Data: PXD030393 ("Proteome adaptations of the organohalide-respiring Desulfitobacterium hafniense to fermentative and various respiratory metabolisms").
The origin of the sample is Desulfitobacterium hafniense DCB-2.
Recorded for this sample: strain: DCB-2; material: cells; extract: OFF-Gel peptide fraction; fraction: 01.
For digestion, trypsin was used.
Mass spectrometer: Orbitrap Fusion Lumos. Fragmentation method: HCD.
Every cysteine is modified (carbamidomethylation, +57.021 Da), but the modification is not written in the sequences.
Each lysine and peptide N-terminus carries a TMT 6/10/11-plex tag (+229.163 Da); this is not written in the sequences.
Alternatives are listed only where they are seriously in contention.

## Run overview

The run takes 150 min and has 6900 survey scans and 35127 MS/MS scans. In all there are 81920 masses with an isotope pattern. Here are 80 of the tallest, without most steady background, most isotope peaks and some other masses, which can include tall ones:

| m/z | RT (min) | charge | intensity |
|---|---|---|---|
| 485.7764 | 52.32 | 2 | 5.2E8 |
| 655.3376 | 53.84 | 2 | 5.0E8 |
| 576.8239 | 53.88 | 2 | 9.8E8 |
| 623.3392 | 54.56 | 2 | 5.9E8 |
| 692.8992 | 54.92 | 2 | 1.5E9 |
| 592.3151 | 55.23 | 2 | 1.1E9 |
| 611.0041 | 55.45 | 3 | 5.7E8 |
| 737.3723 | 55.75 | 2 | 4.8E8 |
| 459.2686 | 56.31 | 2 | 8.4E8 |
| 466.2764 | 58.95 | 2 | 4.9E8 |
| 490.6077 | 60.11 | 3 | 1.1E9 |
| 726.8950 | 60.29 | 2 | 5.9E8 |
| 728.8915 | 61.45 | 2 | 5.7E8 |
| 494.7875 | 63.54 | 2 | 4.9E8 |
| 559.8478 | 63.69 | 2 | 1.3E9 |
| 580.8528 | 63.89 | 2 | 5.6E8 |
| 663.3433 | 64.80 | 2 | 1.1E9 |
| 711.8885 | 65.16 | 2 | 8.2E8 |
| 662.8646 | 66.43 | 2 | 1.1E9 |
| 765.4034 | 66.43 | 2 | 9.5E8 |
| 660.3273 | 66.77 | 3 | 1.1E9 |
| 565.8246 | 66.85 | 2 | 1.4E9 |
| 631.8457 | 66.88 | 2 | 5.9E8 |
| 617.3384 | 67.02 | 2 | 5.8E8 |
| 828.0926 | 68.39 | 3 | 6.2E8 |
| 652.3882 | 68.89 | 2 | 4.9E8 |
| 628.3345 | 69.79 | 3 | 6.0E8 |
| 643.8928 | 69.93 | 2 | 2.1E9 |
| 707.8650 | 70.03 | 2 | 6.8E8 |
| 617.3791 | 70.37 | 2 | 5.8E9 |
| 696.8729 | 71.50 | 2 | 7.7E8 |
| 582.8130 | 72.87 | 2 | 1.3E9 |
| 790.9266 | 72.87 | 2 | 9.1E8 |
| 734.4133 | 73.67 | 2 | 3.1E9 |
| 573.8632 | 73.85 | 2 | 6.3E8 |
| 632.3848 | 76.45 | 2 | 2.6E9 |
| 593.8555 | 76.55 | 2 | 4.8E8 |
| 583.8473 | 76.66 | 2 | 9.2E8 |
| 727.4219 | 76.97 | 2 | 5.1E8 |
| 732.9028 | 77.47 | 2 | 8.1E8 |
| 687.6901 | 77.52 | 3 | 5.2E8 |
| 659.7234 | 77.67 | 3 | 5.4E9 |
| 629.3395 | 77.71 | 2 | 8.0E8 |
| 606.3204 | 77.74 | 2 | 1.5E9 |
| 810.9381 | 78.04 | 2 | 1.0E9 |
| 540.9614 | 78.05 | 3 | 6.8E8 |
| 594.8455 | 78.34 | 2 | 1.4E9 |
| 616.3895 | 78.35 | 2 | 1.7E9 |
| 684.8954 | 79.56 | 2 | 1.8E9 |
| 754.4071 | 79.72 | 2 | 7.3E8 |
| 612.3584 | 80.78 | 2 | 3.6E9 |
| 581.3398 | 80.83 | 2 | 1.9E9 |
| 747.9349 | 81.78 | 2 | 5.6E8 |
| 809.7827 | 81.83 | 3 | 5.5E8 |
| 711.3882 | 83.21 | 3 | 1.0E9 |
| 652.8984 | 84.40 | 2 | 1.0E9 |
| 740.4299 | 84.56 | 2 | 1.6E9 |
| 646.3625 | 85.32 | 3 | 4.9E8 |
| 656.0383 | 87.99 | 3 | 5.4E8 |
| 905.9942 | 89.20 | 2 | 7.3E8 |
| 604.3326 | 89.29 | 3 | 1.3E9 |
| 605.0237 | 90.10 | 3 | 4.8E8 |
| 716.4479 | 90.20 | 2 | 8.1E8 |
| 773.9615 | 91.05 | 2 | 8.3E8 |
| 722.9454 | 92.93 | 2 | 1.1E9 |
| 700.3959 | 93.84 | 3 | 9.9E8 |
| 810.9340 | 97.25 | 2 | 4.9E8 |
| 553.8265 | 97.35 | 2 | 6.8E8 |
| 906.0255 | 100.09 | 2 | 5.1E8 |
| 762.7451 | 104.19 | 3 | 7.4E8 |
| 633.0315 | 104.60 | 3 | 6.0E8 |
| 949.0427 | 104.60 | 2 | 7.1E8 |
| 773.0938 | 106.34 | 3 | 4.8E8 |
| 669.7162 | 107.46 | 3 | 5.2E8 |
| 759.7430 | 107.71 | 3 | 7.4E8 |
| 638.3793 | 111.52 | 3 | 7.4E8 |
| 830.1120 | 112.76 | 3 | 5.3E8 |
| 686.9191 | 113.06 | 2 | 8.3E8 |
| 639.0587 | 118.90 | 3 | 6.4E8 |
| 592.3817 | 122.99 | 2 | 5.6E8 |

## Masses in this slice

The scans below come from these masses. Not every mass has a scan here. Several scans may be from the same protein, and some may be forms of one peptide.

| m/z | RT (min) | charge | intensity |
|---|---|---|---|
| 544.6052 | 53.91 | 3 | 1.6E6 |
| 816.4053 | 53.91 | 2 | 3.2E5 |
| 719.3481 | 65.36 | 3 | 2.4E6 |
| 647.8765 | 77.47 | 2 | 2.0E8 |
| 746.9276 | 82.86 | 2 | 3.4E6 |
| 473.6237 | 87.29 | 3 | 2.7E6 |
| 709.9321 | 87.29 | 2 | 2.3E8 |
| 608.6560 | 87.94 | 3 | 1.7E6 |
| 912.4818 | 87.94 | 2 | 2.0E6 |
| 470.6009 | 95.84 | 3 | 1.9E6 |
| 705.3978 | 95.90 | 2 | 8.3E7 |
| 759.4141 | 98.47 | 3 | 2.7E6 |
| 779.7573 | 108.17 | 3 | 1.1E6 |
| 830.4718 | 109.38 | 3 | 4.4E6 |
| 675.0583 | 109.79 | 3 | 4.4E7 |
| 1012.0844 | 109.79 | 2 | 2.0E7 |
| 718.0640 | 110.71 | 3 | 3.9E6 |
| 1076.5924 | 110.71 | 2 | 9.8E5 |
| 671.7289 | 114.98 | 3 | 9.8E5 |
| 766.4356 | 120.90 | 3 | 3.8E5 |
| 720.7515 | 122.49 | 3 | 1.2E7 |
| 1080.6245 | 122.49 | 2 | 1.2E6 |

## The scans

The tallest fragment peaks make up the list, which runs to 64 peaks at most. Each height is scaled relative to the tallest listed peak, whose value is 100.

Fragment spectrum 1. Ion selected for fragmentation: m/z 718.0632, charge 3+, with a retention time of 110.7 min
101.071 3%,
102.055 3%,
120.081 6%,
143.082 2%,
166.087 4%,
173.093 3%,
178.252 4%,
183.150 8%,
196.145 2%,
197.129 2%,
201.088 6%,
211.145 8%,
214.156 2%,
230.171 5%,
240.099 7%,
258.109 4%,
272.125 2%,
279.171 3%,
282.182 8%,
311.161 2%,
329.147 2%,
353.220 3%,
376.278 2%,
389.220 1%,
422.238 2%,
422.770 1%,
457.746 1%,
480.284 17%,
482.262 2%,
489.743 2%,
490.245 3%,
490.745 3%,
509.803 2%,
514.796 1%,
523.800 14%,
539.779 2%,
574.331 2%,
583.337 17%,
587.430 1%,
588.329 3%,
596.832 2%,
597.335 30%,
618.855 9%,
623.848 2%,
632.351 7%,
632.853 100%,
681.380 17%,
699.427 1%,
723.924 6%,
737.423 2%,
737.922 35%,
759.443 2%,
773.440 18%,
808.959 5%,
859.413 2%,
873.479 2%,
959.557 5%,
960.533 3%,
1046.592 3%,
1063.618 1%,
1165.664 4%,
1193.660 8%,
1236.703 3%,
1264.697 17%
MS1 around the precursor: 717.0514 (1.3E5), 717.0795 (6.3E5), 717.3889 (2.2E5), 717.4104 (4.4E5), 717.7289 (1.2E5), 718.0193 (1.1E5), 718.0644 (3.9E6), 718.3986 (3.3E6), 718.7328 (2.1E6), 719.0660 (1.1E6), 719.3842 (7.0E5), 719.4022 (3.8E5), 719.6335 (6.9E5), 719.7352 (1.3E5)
Possible sequences:
  KQEDSFAPLAAEQLF	99%
Protein: Chaperone protein HtpG (htpG, Q24VT7)
Annotated peaks:
ion	m/z
y1	166.087
y2	279.171
b1	587.430
b3(2+)	422.770
b4	959.557
b4(2+)	480.284
b5	1046.592
b5(2+)	523.800
b6	1193.660
b6(2+)	597.335
b7	1264.697
b7(2+)	632.853
b8(2+)	681.380
b9(2+)	737.922
b10(2+)	773.440
b11(2+)	808.959
b12(2+)	873.479
y3-H2O	389.220
b5-H2O(2+)	514.796
b6-H2O(2+)	588.329
b7-H2O(2+)	623.848
a6	1165.664
a7	1236.703
internal AA	143.082
internal AE-CO	173.093
internal PL-CO	183.150
internal AE	201.088
internal PL	211.145
internal QE-H2O	240.099
internal QE	258.109
internal AAE	272.125
internal APL	282.182
internal AEQ	329.147
internal APLA	353.220
internal PLAAE	482.262
Q immonium	101.071
E immonium	102.055
F immonium	120.081
cleaved tag	230.171

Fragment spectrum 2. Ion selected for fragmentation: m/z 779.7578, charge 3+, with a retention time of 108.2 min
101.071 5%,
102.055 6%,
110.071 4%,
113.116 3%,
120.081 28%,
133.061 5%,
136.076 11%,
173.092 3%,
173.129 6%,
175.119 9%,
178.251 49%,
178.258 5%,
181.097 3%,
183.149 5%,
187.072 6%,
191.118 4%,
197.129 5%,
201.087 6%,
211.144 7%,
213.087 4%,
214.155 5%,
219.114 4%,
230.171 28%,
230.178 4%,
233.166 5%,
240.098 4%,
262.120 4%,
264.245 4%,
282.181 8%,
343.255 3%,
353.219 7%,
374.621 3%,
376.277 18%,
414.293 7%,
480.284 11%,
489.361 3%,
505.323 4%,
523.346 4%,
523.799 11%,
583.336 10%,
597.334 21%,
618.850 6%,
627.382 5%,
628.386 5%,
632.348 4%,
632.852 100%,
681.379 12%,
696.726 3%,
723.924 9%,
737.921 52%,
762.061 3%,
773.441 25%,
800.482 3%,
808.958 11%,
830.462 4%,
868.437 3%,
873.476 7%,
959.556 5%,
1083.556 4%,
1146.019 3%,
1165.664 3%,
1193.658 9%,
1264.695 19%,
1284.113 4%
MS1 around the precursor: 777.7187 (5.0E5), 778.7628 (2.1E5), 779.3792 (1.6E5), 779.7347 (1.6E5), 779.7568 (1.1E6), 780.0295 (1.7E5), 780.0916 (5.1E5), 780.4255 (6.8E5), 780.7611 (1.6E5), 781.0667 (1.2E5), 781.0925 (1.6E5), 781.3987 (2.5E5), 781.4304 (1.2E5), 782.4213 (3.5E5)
Against scan 1, the neutral mass is about 185.08 Da heavier. The peaks in common include that scan's b6(2+), b7, b7(2+), b8(2+), b9(2+), b10(2+), b11(2+) and b12(2+).
Possible sequences:
  KQEDSFAPLAAEQLFAN	99%
Protein: Chaperone protein HtpG (htpG, Q24VT7)
Annotated peaks:
ion	m/z
y1	133.061
b4	959.556
b4(2+)	480.284
b5(2+)	523.799
b6	1193.658
b6(2+)	597.334
b7	1264.695
b7(2+)	632.852
b8(2+)	681.379
b9(2+)	737.921
b10(2+)	773.441
b11(2+)	808.958
b12(2+)	873.476
y2-NH3	187.072
a6	1165.664
internal AE-CO	173.092
internal PL-CO	183.149
internal FA-CO	191.118
internal AE	201.087
internal PL	211.144
internal FA	219.114
internal APL	282.181
internal APLA	353.219
Q immonium	101.071
E immonium	102.055
F immonium	120.081
cleaved tag	230.171

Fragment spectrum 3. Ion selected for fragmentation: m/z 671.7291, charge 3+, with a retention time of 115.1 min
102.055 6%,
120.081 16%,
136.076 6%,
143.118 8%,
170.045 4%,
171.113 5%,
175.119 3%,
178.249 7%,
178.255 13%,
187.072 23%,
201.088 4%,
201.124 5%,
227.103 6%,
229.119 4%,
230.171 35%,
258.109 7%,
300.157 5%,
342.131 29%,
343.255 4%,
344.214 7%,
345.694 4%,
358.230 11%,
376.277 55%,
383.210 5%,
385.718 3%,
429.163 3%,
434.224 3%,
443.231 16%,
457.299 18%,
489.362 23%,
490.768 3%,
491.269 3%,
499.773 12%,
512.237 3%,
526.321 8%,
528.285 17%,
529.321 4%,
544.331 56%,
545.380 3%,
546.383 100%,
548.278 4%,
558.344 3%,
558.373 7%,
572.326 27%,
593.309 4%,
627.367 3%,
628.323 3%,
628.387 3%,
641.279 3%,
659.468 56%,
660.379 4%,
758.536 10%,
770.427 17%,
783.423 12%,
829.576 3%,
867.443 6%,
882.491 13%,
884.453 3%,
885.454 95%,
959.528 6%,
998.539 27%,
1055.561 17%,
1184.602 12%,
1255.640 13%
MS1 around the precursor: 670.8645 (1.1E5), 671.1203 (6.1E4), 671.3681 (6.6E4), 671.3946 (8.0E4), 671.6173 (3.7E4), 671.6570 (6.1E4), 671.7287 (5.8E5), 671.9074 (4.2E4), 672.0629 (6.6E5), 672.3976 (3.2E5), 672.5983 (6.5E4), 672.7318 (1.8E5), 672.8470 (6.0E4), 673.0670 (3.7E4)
Possible sequences:
  QVSPEDLGEAVLGLK	99%
Protein: Shikimate dehydrogenase (NADP(+)) (aroE, B8FQ94)
Annotated peaks:
ion	m/z
y1	376.277
y2	489.362
y3	546.383
y4	659.468
y5	758.536
y6	829.576
b1	358.230
b2	457.299
b3	544.331
b5	770.427
b6	885.454
b7	998.539
b8	1055.561
b9	1184.602
b10	1255.640
b3-H2O	526.321
b6-H2O	867.443
internal LG-CO	143.118
internal LG	171.113
internal GE	187.072
internal EA	201.088
internal DL-CO	201.124
internal PE	227.103
internal DL	229.119
internal GEA	258.109
internal LGE	300.157
internal PED	342.131
internal SPED	429.163
internal PEDLG	512.237
internal PEDLGE	641.279
E immonium	102.055
cleaved tag	230.171

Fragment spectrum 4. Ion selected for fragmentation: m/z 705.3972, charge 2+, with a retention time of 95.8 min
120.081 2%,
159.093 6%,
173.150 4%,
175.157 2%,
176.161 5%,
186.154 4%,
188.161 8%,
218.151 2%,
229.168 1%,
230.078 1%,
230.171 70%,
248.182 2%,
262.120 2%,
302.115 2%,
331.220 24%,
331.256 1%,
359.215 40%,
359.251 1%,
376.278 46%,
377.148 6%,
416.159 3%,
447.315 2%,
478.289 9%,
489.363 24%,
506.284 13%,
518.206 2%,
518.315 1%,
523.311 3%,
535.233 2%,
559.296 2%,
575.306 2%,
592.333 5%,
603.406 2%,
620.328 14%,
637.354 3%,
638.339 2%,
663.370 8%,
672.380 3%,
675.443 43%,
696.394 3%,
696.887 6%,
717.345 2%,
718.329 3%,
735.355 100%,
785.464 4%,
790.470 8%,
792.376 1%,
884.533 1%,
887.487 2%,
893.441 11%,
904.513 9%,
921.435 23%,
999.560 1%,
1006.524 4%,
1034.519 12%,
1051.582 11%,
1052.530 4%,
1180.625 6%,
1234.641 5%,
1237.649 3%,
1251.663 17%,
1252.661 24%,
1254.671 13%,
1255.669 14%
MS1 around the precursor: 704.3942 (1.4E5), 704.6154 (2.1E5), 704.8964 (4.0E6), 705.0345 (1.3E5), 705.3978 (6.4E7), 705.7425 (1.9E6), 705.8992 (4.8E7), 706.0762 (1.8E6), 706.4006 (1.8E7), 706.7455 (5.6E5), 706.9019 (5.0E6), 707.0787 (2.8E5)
Possible sequences:
  EFNDWLK	99%
Protein: Chaperone protein HtpG (htpG, Q24VT7)
Annotated peaks:
ion	m/z
y1	376.278
y2	489.363
y3	675.443
y4	790.470
y5	904.513
y6	1051.582
b1	359.215
b2	506.284
b3	620.328
b4	735.355
b5	921.435
b6	1034.519
y1-NH3	359.251
y5-NH3	887.487
b4-H2O	717.345
b4-NH3	718.329
a1	331.220
a2	478.289
a3	592.333
a5	893.441
a6	1006.524
precursor-H2O(2+)	696.394
precursor-NH3(2+)	696.887
internal ND	230.078
internal FN	262.120
internal DW	302.115
internal FND	377.148
internal NDW	416.159
F immonium	120.081
W immonium	159.093
cleaved tag	230.171

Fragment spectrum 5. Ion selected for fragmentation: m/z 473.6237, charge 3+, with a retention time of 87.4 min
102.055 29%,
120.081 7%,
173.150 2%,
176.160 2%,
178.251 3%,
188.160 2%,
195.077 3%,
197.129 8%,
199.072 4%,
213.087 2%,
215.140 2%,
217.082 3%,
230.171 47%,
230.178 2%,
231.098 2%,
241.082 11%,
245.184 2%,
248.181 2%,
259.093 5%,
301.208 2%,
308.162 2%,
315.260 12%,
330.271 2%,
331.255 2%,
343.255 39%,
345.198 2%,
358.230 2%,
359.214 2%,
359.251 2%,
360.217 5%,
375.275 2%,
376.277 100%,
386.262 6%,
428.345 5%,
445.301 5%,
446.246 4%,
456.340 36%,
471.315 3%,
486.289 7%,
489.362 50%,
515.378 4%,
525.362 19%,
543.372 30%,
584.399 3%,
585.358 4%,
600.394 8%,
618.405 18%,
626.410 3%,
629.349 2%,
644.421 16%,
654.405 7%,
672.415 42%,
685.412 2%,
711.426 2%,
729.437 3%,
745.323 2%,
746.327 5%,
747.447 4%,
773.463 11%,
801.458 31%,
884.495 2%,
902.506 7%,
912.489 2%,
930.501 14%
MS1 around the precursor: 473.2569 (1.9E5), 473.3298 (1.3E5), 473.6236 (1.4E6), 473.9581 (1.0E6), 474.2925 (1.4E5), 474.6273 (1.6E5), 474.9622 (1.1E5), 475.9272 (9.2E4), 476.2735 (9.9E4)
Possible sequences:
  LLSEEELK	99%
Protein: Chaperone protein HtpG (htpG, Q24VT7)
Annotated peaks:
ion	m/z
y1	376.277
y2	489.362
y2(2+)	245.184
y3	618.405
y4	747.447
b1	343.255
b2	456.340
b3	543.372
b4	672.415
b5	801.458
b6	930.501
y1-NH3	359.251
y3-H2O	600.394
y4-H2O	729.437
b3-H2O	525.362
b4-H2O	654.405
b6-H2O	912.489
a1	315.260
a2	428.345
a3	515.378
a4	644.421
a5	773.463
a6	902.506
internal SE-H2O	199.072
internal SE	217.082
internal EE-CO	231.098
internal EE-H2O	241.082
internal EE	259.093
E immonium	102.055
cleaved tag	230.171

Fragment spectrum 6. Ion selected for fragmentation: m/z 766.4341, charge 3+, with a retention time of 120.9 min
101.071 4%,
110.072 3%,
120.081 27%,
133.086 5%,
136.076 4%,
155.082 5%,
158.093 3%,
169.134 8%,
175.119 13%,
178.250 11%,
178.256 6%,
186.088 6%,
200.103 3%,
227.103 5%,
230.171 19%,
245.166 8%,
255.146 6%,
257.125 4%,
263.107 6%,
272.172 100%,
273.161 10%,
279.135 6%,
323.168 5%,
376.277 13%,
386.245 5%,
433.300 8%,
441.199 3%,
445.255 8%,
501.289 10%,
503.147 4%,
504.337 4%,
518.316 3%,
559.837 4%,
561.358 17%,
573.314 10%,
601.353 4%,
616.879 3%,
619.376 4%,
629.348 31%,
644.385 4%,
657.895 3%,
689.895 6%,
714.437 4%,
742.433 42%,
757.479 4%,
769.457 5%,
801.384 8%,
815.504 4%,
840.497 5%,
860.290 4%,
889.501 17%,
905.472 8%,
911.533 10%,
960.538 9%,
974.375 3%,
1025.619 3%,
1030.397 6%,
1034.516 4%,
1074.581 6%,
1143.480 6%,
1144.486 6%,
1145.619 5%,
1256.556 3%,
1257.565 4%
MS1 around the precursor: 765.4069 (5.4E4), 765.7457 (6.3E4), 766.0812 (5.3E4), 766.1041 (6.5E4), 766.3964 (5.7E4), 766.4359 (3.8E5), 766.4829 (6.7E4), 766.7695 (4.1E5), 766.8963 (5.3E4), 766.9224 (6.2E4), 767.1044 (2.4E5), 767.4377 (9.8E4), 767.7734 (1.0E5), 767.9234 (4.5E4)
Possible sequences:
  AAEQLFANAQIAAGIIVDPR	99%
Protein: Chaperone protein HtpG (htpG, Q24VT7)
Annotated peaks:
ion	m/z
y1	175.119
y2	272.172
y7	769.457
y8	840.497
y9	911.533
b3	501.289
b4	629.348
b5	742.433
b6	889.501
b7	960.538
b8	1074.581
b9	1145.619
y1-NH3	158.093
y2-NH3	255.146
a4	601.353
a5	714.437
internal AN	186.088
internal AQ	200.103
internal ANA	257.125
Q immonium	101.071
F immonium	120.081
cleaved tag	230.171

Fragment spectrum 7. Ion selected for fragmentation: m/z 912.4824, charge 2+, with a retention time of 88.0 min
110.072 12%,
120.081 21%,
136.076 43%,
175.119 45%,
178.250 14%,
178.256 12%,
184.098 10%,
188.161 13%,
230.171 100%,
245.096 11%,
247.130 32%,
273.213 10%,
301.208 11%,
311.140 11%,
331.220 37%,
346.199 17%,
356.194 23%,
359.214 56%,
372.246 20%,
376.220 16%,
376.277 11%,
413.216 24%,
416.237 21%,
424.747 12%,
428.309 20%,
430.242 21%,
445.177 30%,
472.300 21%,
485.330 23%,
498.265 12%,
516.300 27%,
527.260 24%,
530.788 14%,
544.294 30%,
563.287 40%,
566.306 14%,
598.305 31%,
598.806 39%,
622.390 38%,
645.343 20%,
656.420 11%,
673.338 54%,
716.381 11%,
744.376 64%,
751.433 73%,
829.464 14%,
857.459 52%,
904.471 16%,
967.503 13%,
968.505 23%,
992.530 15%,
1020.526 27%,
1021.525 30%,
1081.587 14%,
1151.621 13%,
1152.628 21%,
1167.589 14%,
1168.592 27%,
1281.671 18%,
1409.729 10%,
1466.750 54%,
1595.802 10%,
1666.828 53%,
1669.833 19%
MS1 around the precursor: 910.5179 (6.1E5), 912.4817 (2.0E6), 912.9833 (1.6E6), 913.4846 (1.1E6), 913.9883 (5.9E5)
Possible sequences:
  EGQEAIYFINGPTR	99%
Protein: Chaperone protein HtpG (htpG, Q24VT7)
Annotated peaks:
ion	m/z
y1	175.119
y4	430.242
y8	967.503
y10	1151.621
b1	359.214
b2	416.237
b3	544.294
b4	673.338
b5	744.376
b6	857.459
b7	1020.526
b8	1167.589
y3-NH3	356.194
y4-NH3	413.216
a1	331.220
a3	516.300
a4	645.343
a5	716.381
a6	829.464
a7	992.530
F immonium	120.081
Y immonium	136.076
cleaved tag	230.171
b7 iso1	1021.525

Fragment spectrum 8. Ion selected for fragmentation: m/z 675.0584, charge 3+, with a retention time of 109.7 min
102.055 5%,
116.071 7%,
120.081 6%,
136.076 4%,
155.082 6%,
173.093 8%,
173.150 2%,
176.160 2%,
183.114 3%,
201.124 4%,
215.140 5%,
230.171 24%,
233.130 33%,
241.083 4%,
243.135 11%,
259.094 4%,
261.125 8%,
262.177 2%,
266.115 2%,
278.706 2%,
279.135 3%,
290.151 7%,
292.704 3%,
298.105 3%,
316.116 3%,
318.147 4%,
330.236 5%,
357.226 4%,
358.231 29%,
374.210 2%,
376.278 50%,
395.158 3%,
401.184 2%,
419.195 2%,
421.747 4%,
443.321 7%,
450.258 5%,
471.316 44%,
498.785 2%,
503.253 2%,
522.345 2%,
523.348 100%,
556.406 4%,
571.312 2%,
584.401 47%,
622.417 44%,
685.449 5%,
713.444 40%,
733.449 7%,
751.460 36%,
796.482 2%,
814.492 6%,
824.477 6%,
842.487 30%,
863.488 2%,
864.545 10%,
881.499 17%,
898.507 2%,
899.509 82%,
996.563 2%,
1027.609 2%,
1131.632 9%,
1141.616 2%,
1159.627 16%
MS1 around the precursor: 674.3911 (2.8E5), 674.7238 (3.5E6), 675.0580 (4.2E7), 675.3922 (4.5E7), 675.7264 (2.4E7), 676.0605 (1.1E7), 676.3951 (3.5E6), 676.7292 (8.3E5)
Possible sequences:
  QIIEEGPYLEVFK	99%
Protein: Chaperone protein HtpG (htpG, Q24VT7)
Annotated peaks:
ion	m/z
y1	376.278
y2	523.348
y2(2+)	262.177
y3	622.417
y4	751.460
y5	864.545
y6	1027.609
b1	358.231
b2	471.316
b3	584.401
b4	713.444
b5	842.487
b6	899.509
b7	996.563
b8	1159.627
y4-H2O	733.449
b5-H2O	824.477
b6-H2O	881.499
b8-H2O	1141.616
a1	330.236
a2	443.321
a3	556.406
a4	685.449
a5	814.492
a8	1131.632
internal GP	155.082
internal IE-CO	215.140
internal PY-CO	233.130
internal EE-H2O	241.083
internal IE	243.135
internal EE	259.094
internal PY	261.125
internal EEG-H2O	298.105
internal EEG	316.116
internal GPY	318.147
internal PYL	374.210
internal PYLE	503.253
E immonium	102.055
F immonium	120.081
Y immonium	136.076
cleaved tag	230.171

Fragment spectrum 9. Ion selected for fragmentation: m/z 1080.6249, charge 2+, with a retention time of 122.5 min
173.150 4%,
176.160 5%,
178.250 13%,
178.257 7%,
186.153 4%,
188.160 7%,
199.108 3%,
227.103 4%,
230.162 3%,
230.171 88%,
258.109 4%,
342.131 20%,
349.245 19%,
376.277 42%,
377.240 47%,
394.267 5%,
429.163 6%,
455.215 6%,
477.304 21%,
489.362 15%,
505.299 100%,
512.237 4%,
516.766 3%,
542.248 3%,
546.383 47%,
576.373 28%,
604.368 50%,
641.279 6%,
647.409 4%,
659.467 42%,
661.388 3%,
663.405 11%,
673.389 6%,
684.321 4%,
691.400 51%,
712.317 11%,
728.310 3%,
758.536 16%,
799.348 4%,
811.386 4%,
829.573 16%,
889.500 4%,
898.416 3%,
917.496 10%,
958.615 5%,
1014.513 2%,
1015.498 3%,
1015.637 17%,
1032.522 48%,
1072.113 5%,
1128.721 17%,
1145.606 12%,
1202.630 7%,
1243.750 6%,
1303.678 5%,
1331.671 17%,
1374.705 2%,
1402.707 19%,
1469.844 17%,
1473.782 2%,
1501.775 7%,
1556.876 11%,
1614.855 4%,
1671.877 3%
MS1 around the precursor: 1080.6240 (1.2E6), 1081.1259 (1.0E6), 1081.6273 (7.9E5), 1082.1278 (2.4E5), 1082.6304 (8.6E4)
Against scan 3, the neutral mass is about 147.07 Da heavier. Recurring here: that scan's y1, y2, y3, y4, y5 and y6. Moved by the same mass: scan 3's b1 to 505.299 (b2 here), b2 to 604.368 (b3 here), b3 to 691.400 (b4 here), b5 to 917.496 (b6 here), b6 to 1032.522 (b7 here).
Possible sequences:
  FQVSPEDLGEAVLGLK	99%
Protein: Shikimate dehydrogenase (NADP(+)) (aroE, B8FQ94)
Annotated peaks:
ion	m/z
y1	376.277
y2	489.362
y3	546.383
y4	659.467
y5	758.536
y6	829.573
y7	958.615
y8	1015.637
y9	1128.721
y10	1243.750
y12	1469.844
y13	1556.876
b1	377.240
b2	505.299
b3	604.368
b4	691.400
b6	917.496
b7	1032.522
b8	1145.606
b9	1202.630
b10	1331.671
b11	1402.707
b12	1501.775
b13	1614.855
b14	1671.877
b4-H2O	673.389
b7-H2O	1014.513
b7-NH3	1015.498
a1	349.245
a2	477.304
a3	576.373
a4	663.405
a6	889.500
a10	1303.678
a12	1473.782
precursor-NH3(2+)	1072.113
internal PE-CO	199.108
internal PE	227.103
internal GEA	258.109
internal PED	342.131
internal SPED	429.163
internal PEDL	455.215
internal PEDLG	512.237
internal PEDLGE	641.279
cleaved tag	230.171

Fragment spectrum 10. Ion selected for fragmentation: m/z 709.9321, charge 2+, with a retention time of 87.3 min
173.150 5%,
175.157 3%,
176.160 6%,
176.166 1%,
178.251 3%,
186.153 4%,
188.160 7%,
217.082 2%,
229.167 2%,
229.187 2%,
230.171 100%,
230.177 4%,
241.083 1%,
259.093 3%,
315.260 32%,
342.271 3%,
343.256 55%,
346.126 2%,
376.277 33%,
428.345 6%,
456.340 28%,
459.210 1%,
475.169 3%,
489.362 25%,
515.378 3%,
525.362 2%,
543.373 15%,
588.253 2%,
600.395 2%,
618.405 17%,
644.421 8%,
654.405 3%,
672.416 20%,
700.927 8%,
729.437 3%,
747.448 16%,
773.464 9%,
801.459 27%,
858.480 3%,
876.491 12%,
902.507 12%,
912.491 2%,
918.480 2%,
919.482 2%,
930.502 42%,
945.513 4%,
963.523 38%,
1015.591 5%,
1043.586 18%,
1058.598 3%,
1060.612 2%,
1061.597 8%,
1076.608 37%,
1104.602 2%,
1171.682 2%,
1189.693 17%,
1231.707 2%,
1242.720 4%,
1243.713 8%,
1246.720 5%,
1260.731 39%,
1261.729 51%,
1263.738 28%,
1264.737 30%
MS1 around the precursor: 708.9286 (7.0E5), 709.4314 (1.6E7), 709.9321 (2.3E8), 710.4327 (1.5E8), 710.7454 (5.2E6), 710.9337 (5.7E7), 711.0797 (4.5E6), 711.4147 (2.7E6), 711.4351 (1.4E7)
Same neutral mass as scan 5, in a different charge state and at about the same time. Recurring here: that scan's b3, b4, b5, b6, y1, y2, y3 and y4.
Possible sequences:
  LLSEEELK	99%
Protein: Chaperone protein HtpG (htpG, Q24VT7)
Annotated peaks:
ion	m/z
y1	376.277
y2	489.362
y3	618.405
y4	747.448
y5	876.491
y6	963.523
y7	1076.608
b1	343.256
b2	456.340
b3	543.373
b4	672.416
b5	801.459
b6	930.502
b7	1043.586
y3-H2O	600.395
y4-H2O	729.437
y5-H2O	858.480
y6-H2O	945.513
y7-H2O	1058.598
b3-H2O	525.362
b4-H2O	654.405
b6-H2O	912.491
a1	315.260
a2	428.345
a3	515.378
a4	644.421
a5	773.464
a6	902.507
a7	1015.591
precursor-H2O(2+)	700.927
internal SE	217.082
internal EE-H2O	241.083
internal EE	259.093
internal SEE	346.126
internal LSEE	459.210
internal SEEE	475.169
cleaved tag	230.171

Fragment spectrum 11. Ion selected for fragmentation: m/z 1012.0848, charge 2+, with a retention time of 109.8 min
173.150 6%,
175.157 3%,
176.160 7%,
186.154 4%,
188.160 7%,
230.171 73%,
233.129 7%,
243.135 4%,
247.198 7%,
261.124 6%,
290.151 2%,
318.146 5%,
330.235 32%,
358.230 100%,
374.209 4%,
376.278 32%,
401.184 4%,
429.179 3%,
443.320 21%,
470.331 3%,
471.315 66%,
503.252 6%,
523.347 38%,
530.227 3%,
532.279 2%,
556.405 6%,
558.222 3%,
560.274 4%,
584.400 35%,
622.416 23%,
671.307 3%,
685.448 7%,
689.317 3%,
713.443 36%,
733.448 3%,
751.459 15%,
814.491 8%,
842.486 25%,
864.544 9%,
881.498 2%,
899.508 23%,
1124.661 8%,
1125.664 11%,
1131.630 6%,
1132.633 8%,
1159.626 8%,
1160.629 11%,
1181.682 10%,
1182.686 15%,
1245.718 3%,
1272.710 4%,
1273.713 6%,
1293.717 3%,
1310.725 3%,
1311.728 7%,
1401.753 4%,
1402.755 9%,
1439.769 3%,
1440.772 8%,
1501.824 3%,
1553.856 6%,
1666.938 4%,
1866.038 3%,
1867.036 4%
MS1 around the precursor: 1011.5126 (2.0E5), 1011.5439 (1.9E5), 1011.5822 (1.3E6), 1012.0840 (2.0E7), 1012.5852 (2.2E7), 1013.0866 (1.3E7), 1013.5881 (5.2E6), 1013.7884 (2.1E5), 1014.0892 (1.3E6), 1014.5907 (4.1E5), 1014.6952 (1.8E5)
The same neutral mass as scan 8, in a different charge state and at about the same time. Recurring here: that scan's b5, b6, b8, y1, y2, y3, y4 and y5.
Possible sequences:
  QIIEEGPYLEVFK	99%
Protein: Chaperone protein HtpG (htpG, Q24VT7)
Annotated peaks:
ion	m/z
y1	376.278
y2	523.347
y3	622.416
y4	751.459
y5	864.544
y7	1124.661
y8	1181.682
y9	1310.725
y10	1439.769
b1	358.230
b2	471.315
b3	584.400
b4	713.443
b5	842.486
b6	899.508
b8	1159.626
b9	1272.710
b10	1401.753
y4-H2O	733.448
b6-H2O	881.498
a1	330.235
a2	443.320
a3	556.405
a4	685.448
a5	814.491
a8	1131.630
internal PY-CO	233.129
internal IE	243.135
internal PY	261.124
internal GPY	318.146
internal PYL	374.209
internal PYLE	503.252
cleaved tag	230.171
a8 iso1	1132.633
b8 iso1	1160.629

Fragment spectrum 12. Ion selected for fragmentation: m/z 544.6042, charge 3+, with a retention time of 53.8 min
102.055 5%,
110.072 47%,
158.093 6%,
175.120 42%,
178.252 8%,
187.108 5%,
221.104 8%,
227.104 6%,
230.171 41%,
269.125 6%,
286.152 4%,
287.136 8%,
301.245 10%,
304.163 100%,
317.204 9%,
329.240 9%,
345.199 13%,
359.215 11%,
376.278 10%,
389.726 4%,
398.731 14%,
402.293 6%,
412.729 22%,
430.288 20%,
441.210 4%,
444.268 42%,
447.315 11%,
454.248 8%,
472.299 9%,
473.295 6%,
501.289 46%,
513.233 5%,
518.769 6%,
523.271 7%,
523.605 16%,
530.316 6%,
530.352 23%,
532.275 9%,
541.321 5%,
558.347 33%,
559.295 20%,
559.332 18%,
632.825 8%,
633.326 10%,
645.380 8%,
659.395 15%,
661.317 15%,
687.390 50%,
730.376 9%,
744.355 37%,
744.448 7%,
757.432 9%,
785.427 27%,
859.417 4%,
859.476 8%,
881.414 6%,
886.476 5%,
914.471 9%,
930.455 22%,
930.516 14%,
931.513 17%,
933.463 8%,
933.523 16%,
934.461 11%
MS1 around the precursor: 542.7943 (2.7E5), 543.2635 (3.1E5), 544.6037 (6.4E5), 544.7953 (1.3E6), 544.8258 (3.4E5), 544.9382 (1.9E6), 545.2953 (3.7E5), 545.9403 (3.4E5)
Possible sequences:
  SLQEHM[+15.9949]ELDER	99%
Protein: Shikimate dehydrogenase (NADP(+)) (aroE, B8FQ94)
Annotated peaks:
ion	m/z
y1	175.120
y2	304.163
y4	532.275
y5	661.317
b1	317.204
b2	430.288
b3	558.347
b4	687.390
b5(2+)	412.729
y1-NH3	158.093
y2-H2O	286.152
y2-NH3	287.136
y6-CH4SO	744.355
y7-CH4SO	881.414
b3-NH3	541.321
a2	402.293
a3	530.352
a4	659.395
precursor-CH4SO(3+)	523.271
E immonium	102.055
H immonium	110.072
cleaved tag	230.171

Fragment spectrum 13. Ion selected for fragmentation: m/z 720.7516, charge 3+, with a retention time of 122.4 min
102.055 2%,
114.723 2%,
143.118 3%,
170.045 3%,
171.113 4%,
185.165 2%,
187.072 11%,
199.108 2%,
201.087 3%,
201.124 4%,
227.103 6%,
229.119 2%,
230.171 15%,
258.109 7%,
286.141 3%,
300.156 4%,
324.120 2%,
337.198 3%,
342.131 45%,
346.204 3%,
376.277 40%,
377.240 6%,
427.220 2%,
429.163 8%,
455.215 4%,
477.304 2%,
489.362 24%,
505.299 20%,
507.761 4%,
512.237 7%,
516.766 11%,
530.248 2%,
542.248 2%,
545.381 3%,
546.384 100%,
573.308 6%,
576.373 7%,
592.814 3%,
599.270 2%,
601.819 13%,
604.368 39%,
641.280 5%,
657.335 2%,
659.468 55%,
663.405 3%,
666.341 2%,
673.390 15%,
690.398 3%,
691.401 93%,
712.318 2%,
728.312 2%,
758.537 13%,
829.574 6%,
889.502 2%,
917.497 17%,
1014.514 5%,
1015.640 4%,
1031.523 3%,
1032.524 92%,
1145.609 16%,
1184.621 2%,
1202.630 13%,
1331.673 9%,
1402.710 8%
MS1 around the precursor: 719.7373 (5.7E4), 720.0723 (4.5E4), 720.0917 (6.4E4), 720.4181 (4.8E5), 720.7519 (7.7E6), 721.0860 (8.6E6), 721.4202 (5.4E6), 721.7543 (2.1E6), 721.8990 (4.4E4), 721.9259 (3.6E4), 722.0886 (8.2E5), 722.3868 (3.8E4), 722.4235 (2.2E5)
The same neutral mass as scan 9, at another charge and at about the same time. Shared peaks include that scan's b11, y1, y2, y3, y4, y5, y6 and y8.
Possible sequences:
  FQVSPEDLGEAVLGLK	99%
Protein: Shikimate dehydrogenase (NADP(+)) (aroE, B8FQ94)
Annotated peaks:
ion	m/z
y1	376.277
y2	489.362
y3	546.384
y4	659.468
y5	758.537
y6	829.574
y8	1015.640
b1	377.240
b2	505.299
b3	604.368
b4	691.401
b6	917.497
b7	1032.524
b8	1145.609
b9	1202.630
b10	1331.673
b11	1402.710
b4-H2O	673.390
b7-H2O	1014.514
b9-H2O	1184.621
a2	477.304
a3	576.373
a4	663.405
a6	889.502
internal LG-CO	143.118
internal LG	171.113
internal GE	187.072
internal PE-CO	199.108
internal EA	201.087
internal DL-CO	201.124
internal PE	227.103
internal DL	229.119
internal GEA	258.109
internal DLG	286.141
internal LGE	300.156
internal PED-H2O	324.120
internal PED	342.131
internal SPED	429.163
internal PEDL	455.215
internal PEDLG	512.237
internal PEDLGE	641.280
E immonium	102.055
cleaved tag	230.171

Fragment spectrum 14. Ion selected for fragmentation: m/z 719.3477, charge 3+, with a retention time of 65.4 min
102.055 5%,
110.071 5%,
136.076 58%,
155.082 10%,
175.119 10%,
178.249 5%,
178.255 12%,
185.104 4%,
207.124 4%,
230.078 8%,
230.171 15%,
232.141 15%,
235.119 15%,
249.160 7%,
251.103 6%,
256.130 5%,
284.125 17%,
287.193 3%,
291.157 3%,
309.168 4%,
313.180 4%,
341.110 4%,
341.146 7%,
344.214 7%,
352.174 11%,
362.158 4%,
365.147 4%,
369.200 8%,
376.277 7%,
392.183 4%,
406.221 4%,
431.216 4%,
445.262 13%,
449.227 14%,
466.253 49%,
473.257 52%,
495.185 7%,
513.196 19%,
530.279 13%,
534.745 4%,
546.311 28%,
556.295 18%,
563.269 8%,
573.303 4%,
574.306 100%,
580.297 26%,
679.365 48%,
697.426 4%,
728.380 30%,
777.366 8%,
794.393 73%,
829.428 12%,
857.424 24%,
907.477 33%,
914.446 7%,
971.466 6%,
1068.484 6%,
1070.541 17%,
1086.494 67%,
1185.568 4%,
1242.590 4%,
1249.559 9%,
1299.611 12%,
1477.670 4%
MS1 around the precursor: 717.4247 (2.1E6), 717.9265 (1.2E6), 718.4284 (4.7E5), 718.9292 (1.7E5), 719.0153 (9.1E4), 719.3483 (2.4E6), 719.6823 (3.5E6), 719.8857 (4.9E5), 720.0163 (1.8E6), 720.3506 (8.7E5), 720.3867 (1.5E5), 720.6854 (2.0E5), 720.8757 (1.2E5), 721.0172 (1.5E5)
Possible sequences:
  GGETPGEGGDYIDVNPHGR	99%
Protein: Uncharacterized protein (Dhaf_0785, B8FWW3)
Annotated peaks:
ion	m/z
y1	175.119
y2	232.141
y3	369.200
y3(2+)	185.104
y4	466.253
y5	580.297
y6	679.365
y7	794.393
y8	907.477
y9	1070.541
y10	1185.568
y11	1242.590
y12	1299.611
b1	287.193
b2	344.214
b3	473.257
b4	574.306
b6	728.380
b7	857.424
b8	914.446
b9	971.466
b10	1086.494
b11	1249.559
b13	1477.670
y3-NH3	352.174
y4-NH3	449.227
y5-NH3	563.269
y7-NH3	777.366
b4-H2O	556.295
b10-H2O	1068.484
a3	445.262
a4	546.311
a7	829.428
internal PG	155.082
internal PH-CO	207.124
internal GGD	230.078
internal PH	235.119
internal TPG	256.130
internal PGE	284.125
internal PGEG	341.146
internal DYI	392.183
internal PGEGGD	513.196
E immonium	102.055
H immonium	110.071
Y immonium	136.076
cleaved tag	230.171

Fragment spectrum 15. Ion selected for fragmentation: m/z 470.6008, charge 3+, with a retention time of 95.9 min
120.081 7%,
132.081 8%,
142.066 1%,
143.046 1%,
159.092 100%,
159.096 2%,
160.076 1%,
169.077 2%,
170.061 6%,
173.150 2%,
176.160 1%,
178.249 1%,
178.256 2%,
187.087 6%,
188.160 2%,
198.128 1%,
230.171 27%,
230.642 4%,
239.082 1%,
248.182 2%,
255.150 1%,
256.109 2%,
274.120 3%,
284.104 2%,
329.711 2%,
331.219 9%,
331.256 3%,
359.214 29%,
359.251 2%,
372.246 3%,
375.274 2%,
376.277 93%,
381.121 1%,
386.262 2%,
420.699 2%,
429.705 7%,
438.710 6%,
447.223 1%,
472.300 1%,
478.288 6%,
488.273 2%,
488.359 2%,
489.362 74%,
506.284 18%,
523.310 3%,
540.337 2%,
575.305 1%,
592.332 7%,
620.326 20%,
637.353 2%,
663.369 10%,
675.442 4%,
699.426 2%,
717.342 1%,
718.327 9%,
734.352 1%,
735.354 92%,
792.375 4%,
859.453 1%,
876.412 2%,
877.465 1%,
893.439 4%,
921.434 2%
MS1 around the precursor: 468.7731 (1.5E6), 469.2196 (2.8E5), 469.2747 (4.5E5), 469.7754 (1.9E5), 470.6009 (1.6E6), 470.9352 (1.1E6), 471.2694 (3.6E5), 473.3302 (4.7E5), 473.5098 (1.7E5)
The same neutral mass as scan 4, at another charge and at about the same time. The peaks in common include that scan's b1, b2, b3, b4, b5, y1, y2 and y3.
Possible sequences:
  EFNDWLK	99%
Protein: Chaperone protein HtpG (htpG, Q24VT7)
Annotated peaks:
ion	m/z
y1	376.277
y2	489.362
y3	675.442
b1	359.214
b2	506.284
b3	620.326
b4	735.354
b5	921.434
y1-NH3	359.251
y3-NH3(2+)	329.711
b2-H2O	488.273
b4-H2O	717.342
b4-NH3	718.327
a1	331.219
a2	478.288
a3	592.332
a5	893.439
F immonium	120.081
W immonium	159.092
cleaved tag	230.171

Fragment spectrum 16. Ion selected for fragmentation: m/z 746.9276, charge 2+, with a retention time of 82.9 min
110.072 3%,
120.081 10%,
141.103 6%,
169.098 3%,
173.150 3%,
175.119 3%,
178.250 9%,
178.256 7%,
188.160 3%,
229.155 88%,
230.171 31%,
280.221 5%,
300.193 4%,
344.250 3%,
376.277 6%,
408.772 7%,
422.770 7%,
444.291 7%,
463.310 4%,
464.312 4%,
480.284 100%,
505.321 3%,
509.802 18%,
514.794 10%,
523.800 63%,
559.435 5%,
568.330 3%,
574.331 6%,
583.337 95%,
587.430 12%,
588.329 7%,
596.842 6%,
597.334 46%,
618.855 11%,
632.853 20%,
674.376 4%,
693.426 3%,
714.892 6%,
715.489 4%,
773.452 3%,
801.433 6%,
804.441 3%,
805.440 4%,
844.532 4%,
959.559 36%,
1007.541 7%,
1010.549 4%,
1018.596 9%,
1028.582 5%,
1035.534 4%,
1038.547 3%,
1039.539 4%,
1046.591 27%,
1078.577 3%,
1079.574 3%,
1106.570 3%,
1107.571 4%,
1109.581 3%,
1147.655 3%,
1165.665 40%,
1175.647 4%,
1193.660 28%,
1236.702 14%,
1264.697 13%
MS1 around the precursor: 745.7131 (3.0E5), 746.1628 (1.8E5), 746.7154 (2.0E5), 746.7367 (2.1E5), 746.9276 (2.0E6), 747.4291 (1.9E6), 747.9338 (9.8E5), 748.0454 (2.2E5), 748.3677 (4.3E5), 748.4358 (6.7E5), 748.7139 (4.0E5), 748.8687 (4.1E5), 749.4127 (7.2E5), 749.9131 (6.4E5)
Relative to scan 1, this peptide measures about 659.33 Da lighter. Recurring here: scan 1's b4, b4(2+), b5, b5(2+), b6, b6(2+), b7 and b7(2+).
Possible sequences:
  KQEDSFAPL	99%
Protein: Chaperone protein HtpG (htpG, Q24VT7)
Annotated peaks:
ion	m/z
y2	229.155
y3	300.193
b1	587.430
b2	715.489
b3	844.532
b4	959.559
b4(2+)	480.284
b5	1046.591
b5(2+)	523.800
b6	1193.660
b6(2+)	597.334
b7	1264.697
b7(2+)	632.853
b5-H2O	1028.582
b5-H2O(2+)	514.794
b6-H2O	1175.647
b6-H2O(2+)	588.329
a1	559.435
a5	1018.596
a6	1165.665
a7	1236.702
internal AP-CO	141.103
internal AP	169.098
F immonium	120.081
cleaved tag	230.171

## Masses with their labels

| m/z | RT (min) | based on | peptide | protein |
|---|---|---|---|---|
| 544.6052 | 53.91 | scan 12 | SLQEHM[+15.9949]ELDER | aroE |
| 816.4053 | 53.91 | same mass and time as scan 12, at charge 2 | SLQEHM[+15.9949]ELDER | aroE |
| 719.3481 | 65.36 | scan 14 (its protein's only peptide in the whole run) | GGETPGEGGDYIDVNPHGR | Uncharacterized protein (B8FWW3) (rests on one peptide) |
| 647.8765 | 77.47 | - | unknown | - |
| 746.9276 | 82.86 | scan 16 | KQEDSFAPL | htpG |
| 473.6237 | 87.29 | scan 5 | LLSEEELK | htpG |
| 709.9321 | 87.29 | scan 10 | LLSEEELK | htpG |
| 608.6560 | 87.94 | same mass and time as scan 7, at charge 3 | EGQEAIYFINGPTR | htpG |
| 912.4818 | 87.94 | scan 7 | EGQEAIYFINGPTR | htpG |
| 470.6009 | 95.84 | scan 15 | EFNDWLK | htpG |
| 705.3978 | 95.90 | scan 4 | EFNDWLK | htpG |
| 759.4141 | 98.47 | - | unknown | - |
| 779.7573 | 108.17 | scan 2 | KQEDSFAPLAAEQLFAN | htpG |
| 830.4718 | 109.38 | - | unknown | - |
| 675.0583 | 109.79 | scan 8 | QIIEEGPYLEVFK | htpG |
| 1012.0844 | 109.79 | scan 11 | QIIEEGPYLEVFK | htpG |
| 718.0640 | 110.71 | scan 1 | KQEDSFAPLAAEQLF | htpG |
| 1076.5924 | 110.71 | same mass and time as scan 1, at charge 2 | KQEDSFAPLAAEQLF | htpG |
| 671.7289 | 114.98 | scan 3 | QVSPEDLGEAVLGLK | aroE |
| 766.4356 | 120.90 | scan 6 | AAEQLFANAQIAAGIIVDPR | htpG |
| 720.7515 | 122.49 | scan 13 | FQVSPEDLGEAVLGLK | aroE |
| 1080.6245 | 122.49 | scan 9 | FQVSPEDLGEAVLGLK | aroE |

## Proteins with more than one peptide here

- Scans 1, 2, 4, 5, 6, 7, 8, 10, 11, 15 and 16: 8 peptides of Chaperone protein HtpG (htpG, Q24VT7). These scans cover residues 412-438, 489-503 and 571-599 of its 614 residues.
- Scans 3, 9, 12 and 13: 3 peptides of Shikimate dehydrogenase (NADP(+)) (aroE, B8FQ94). These scans cover residues 59-74 and 131-141 of its 295 residues.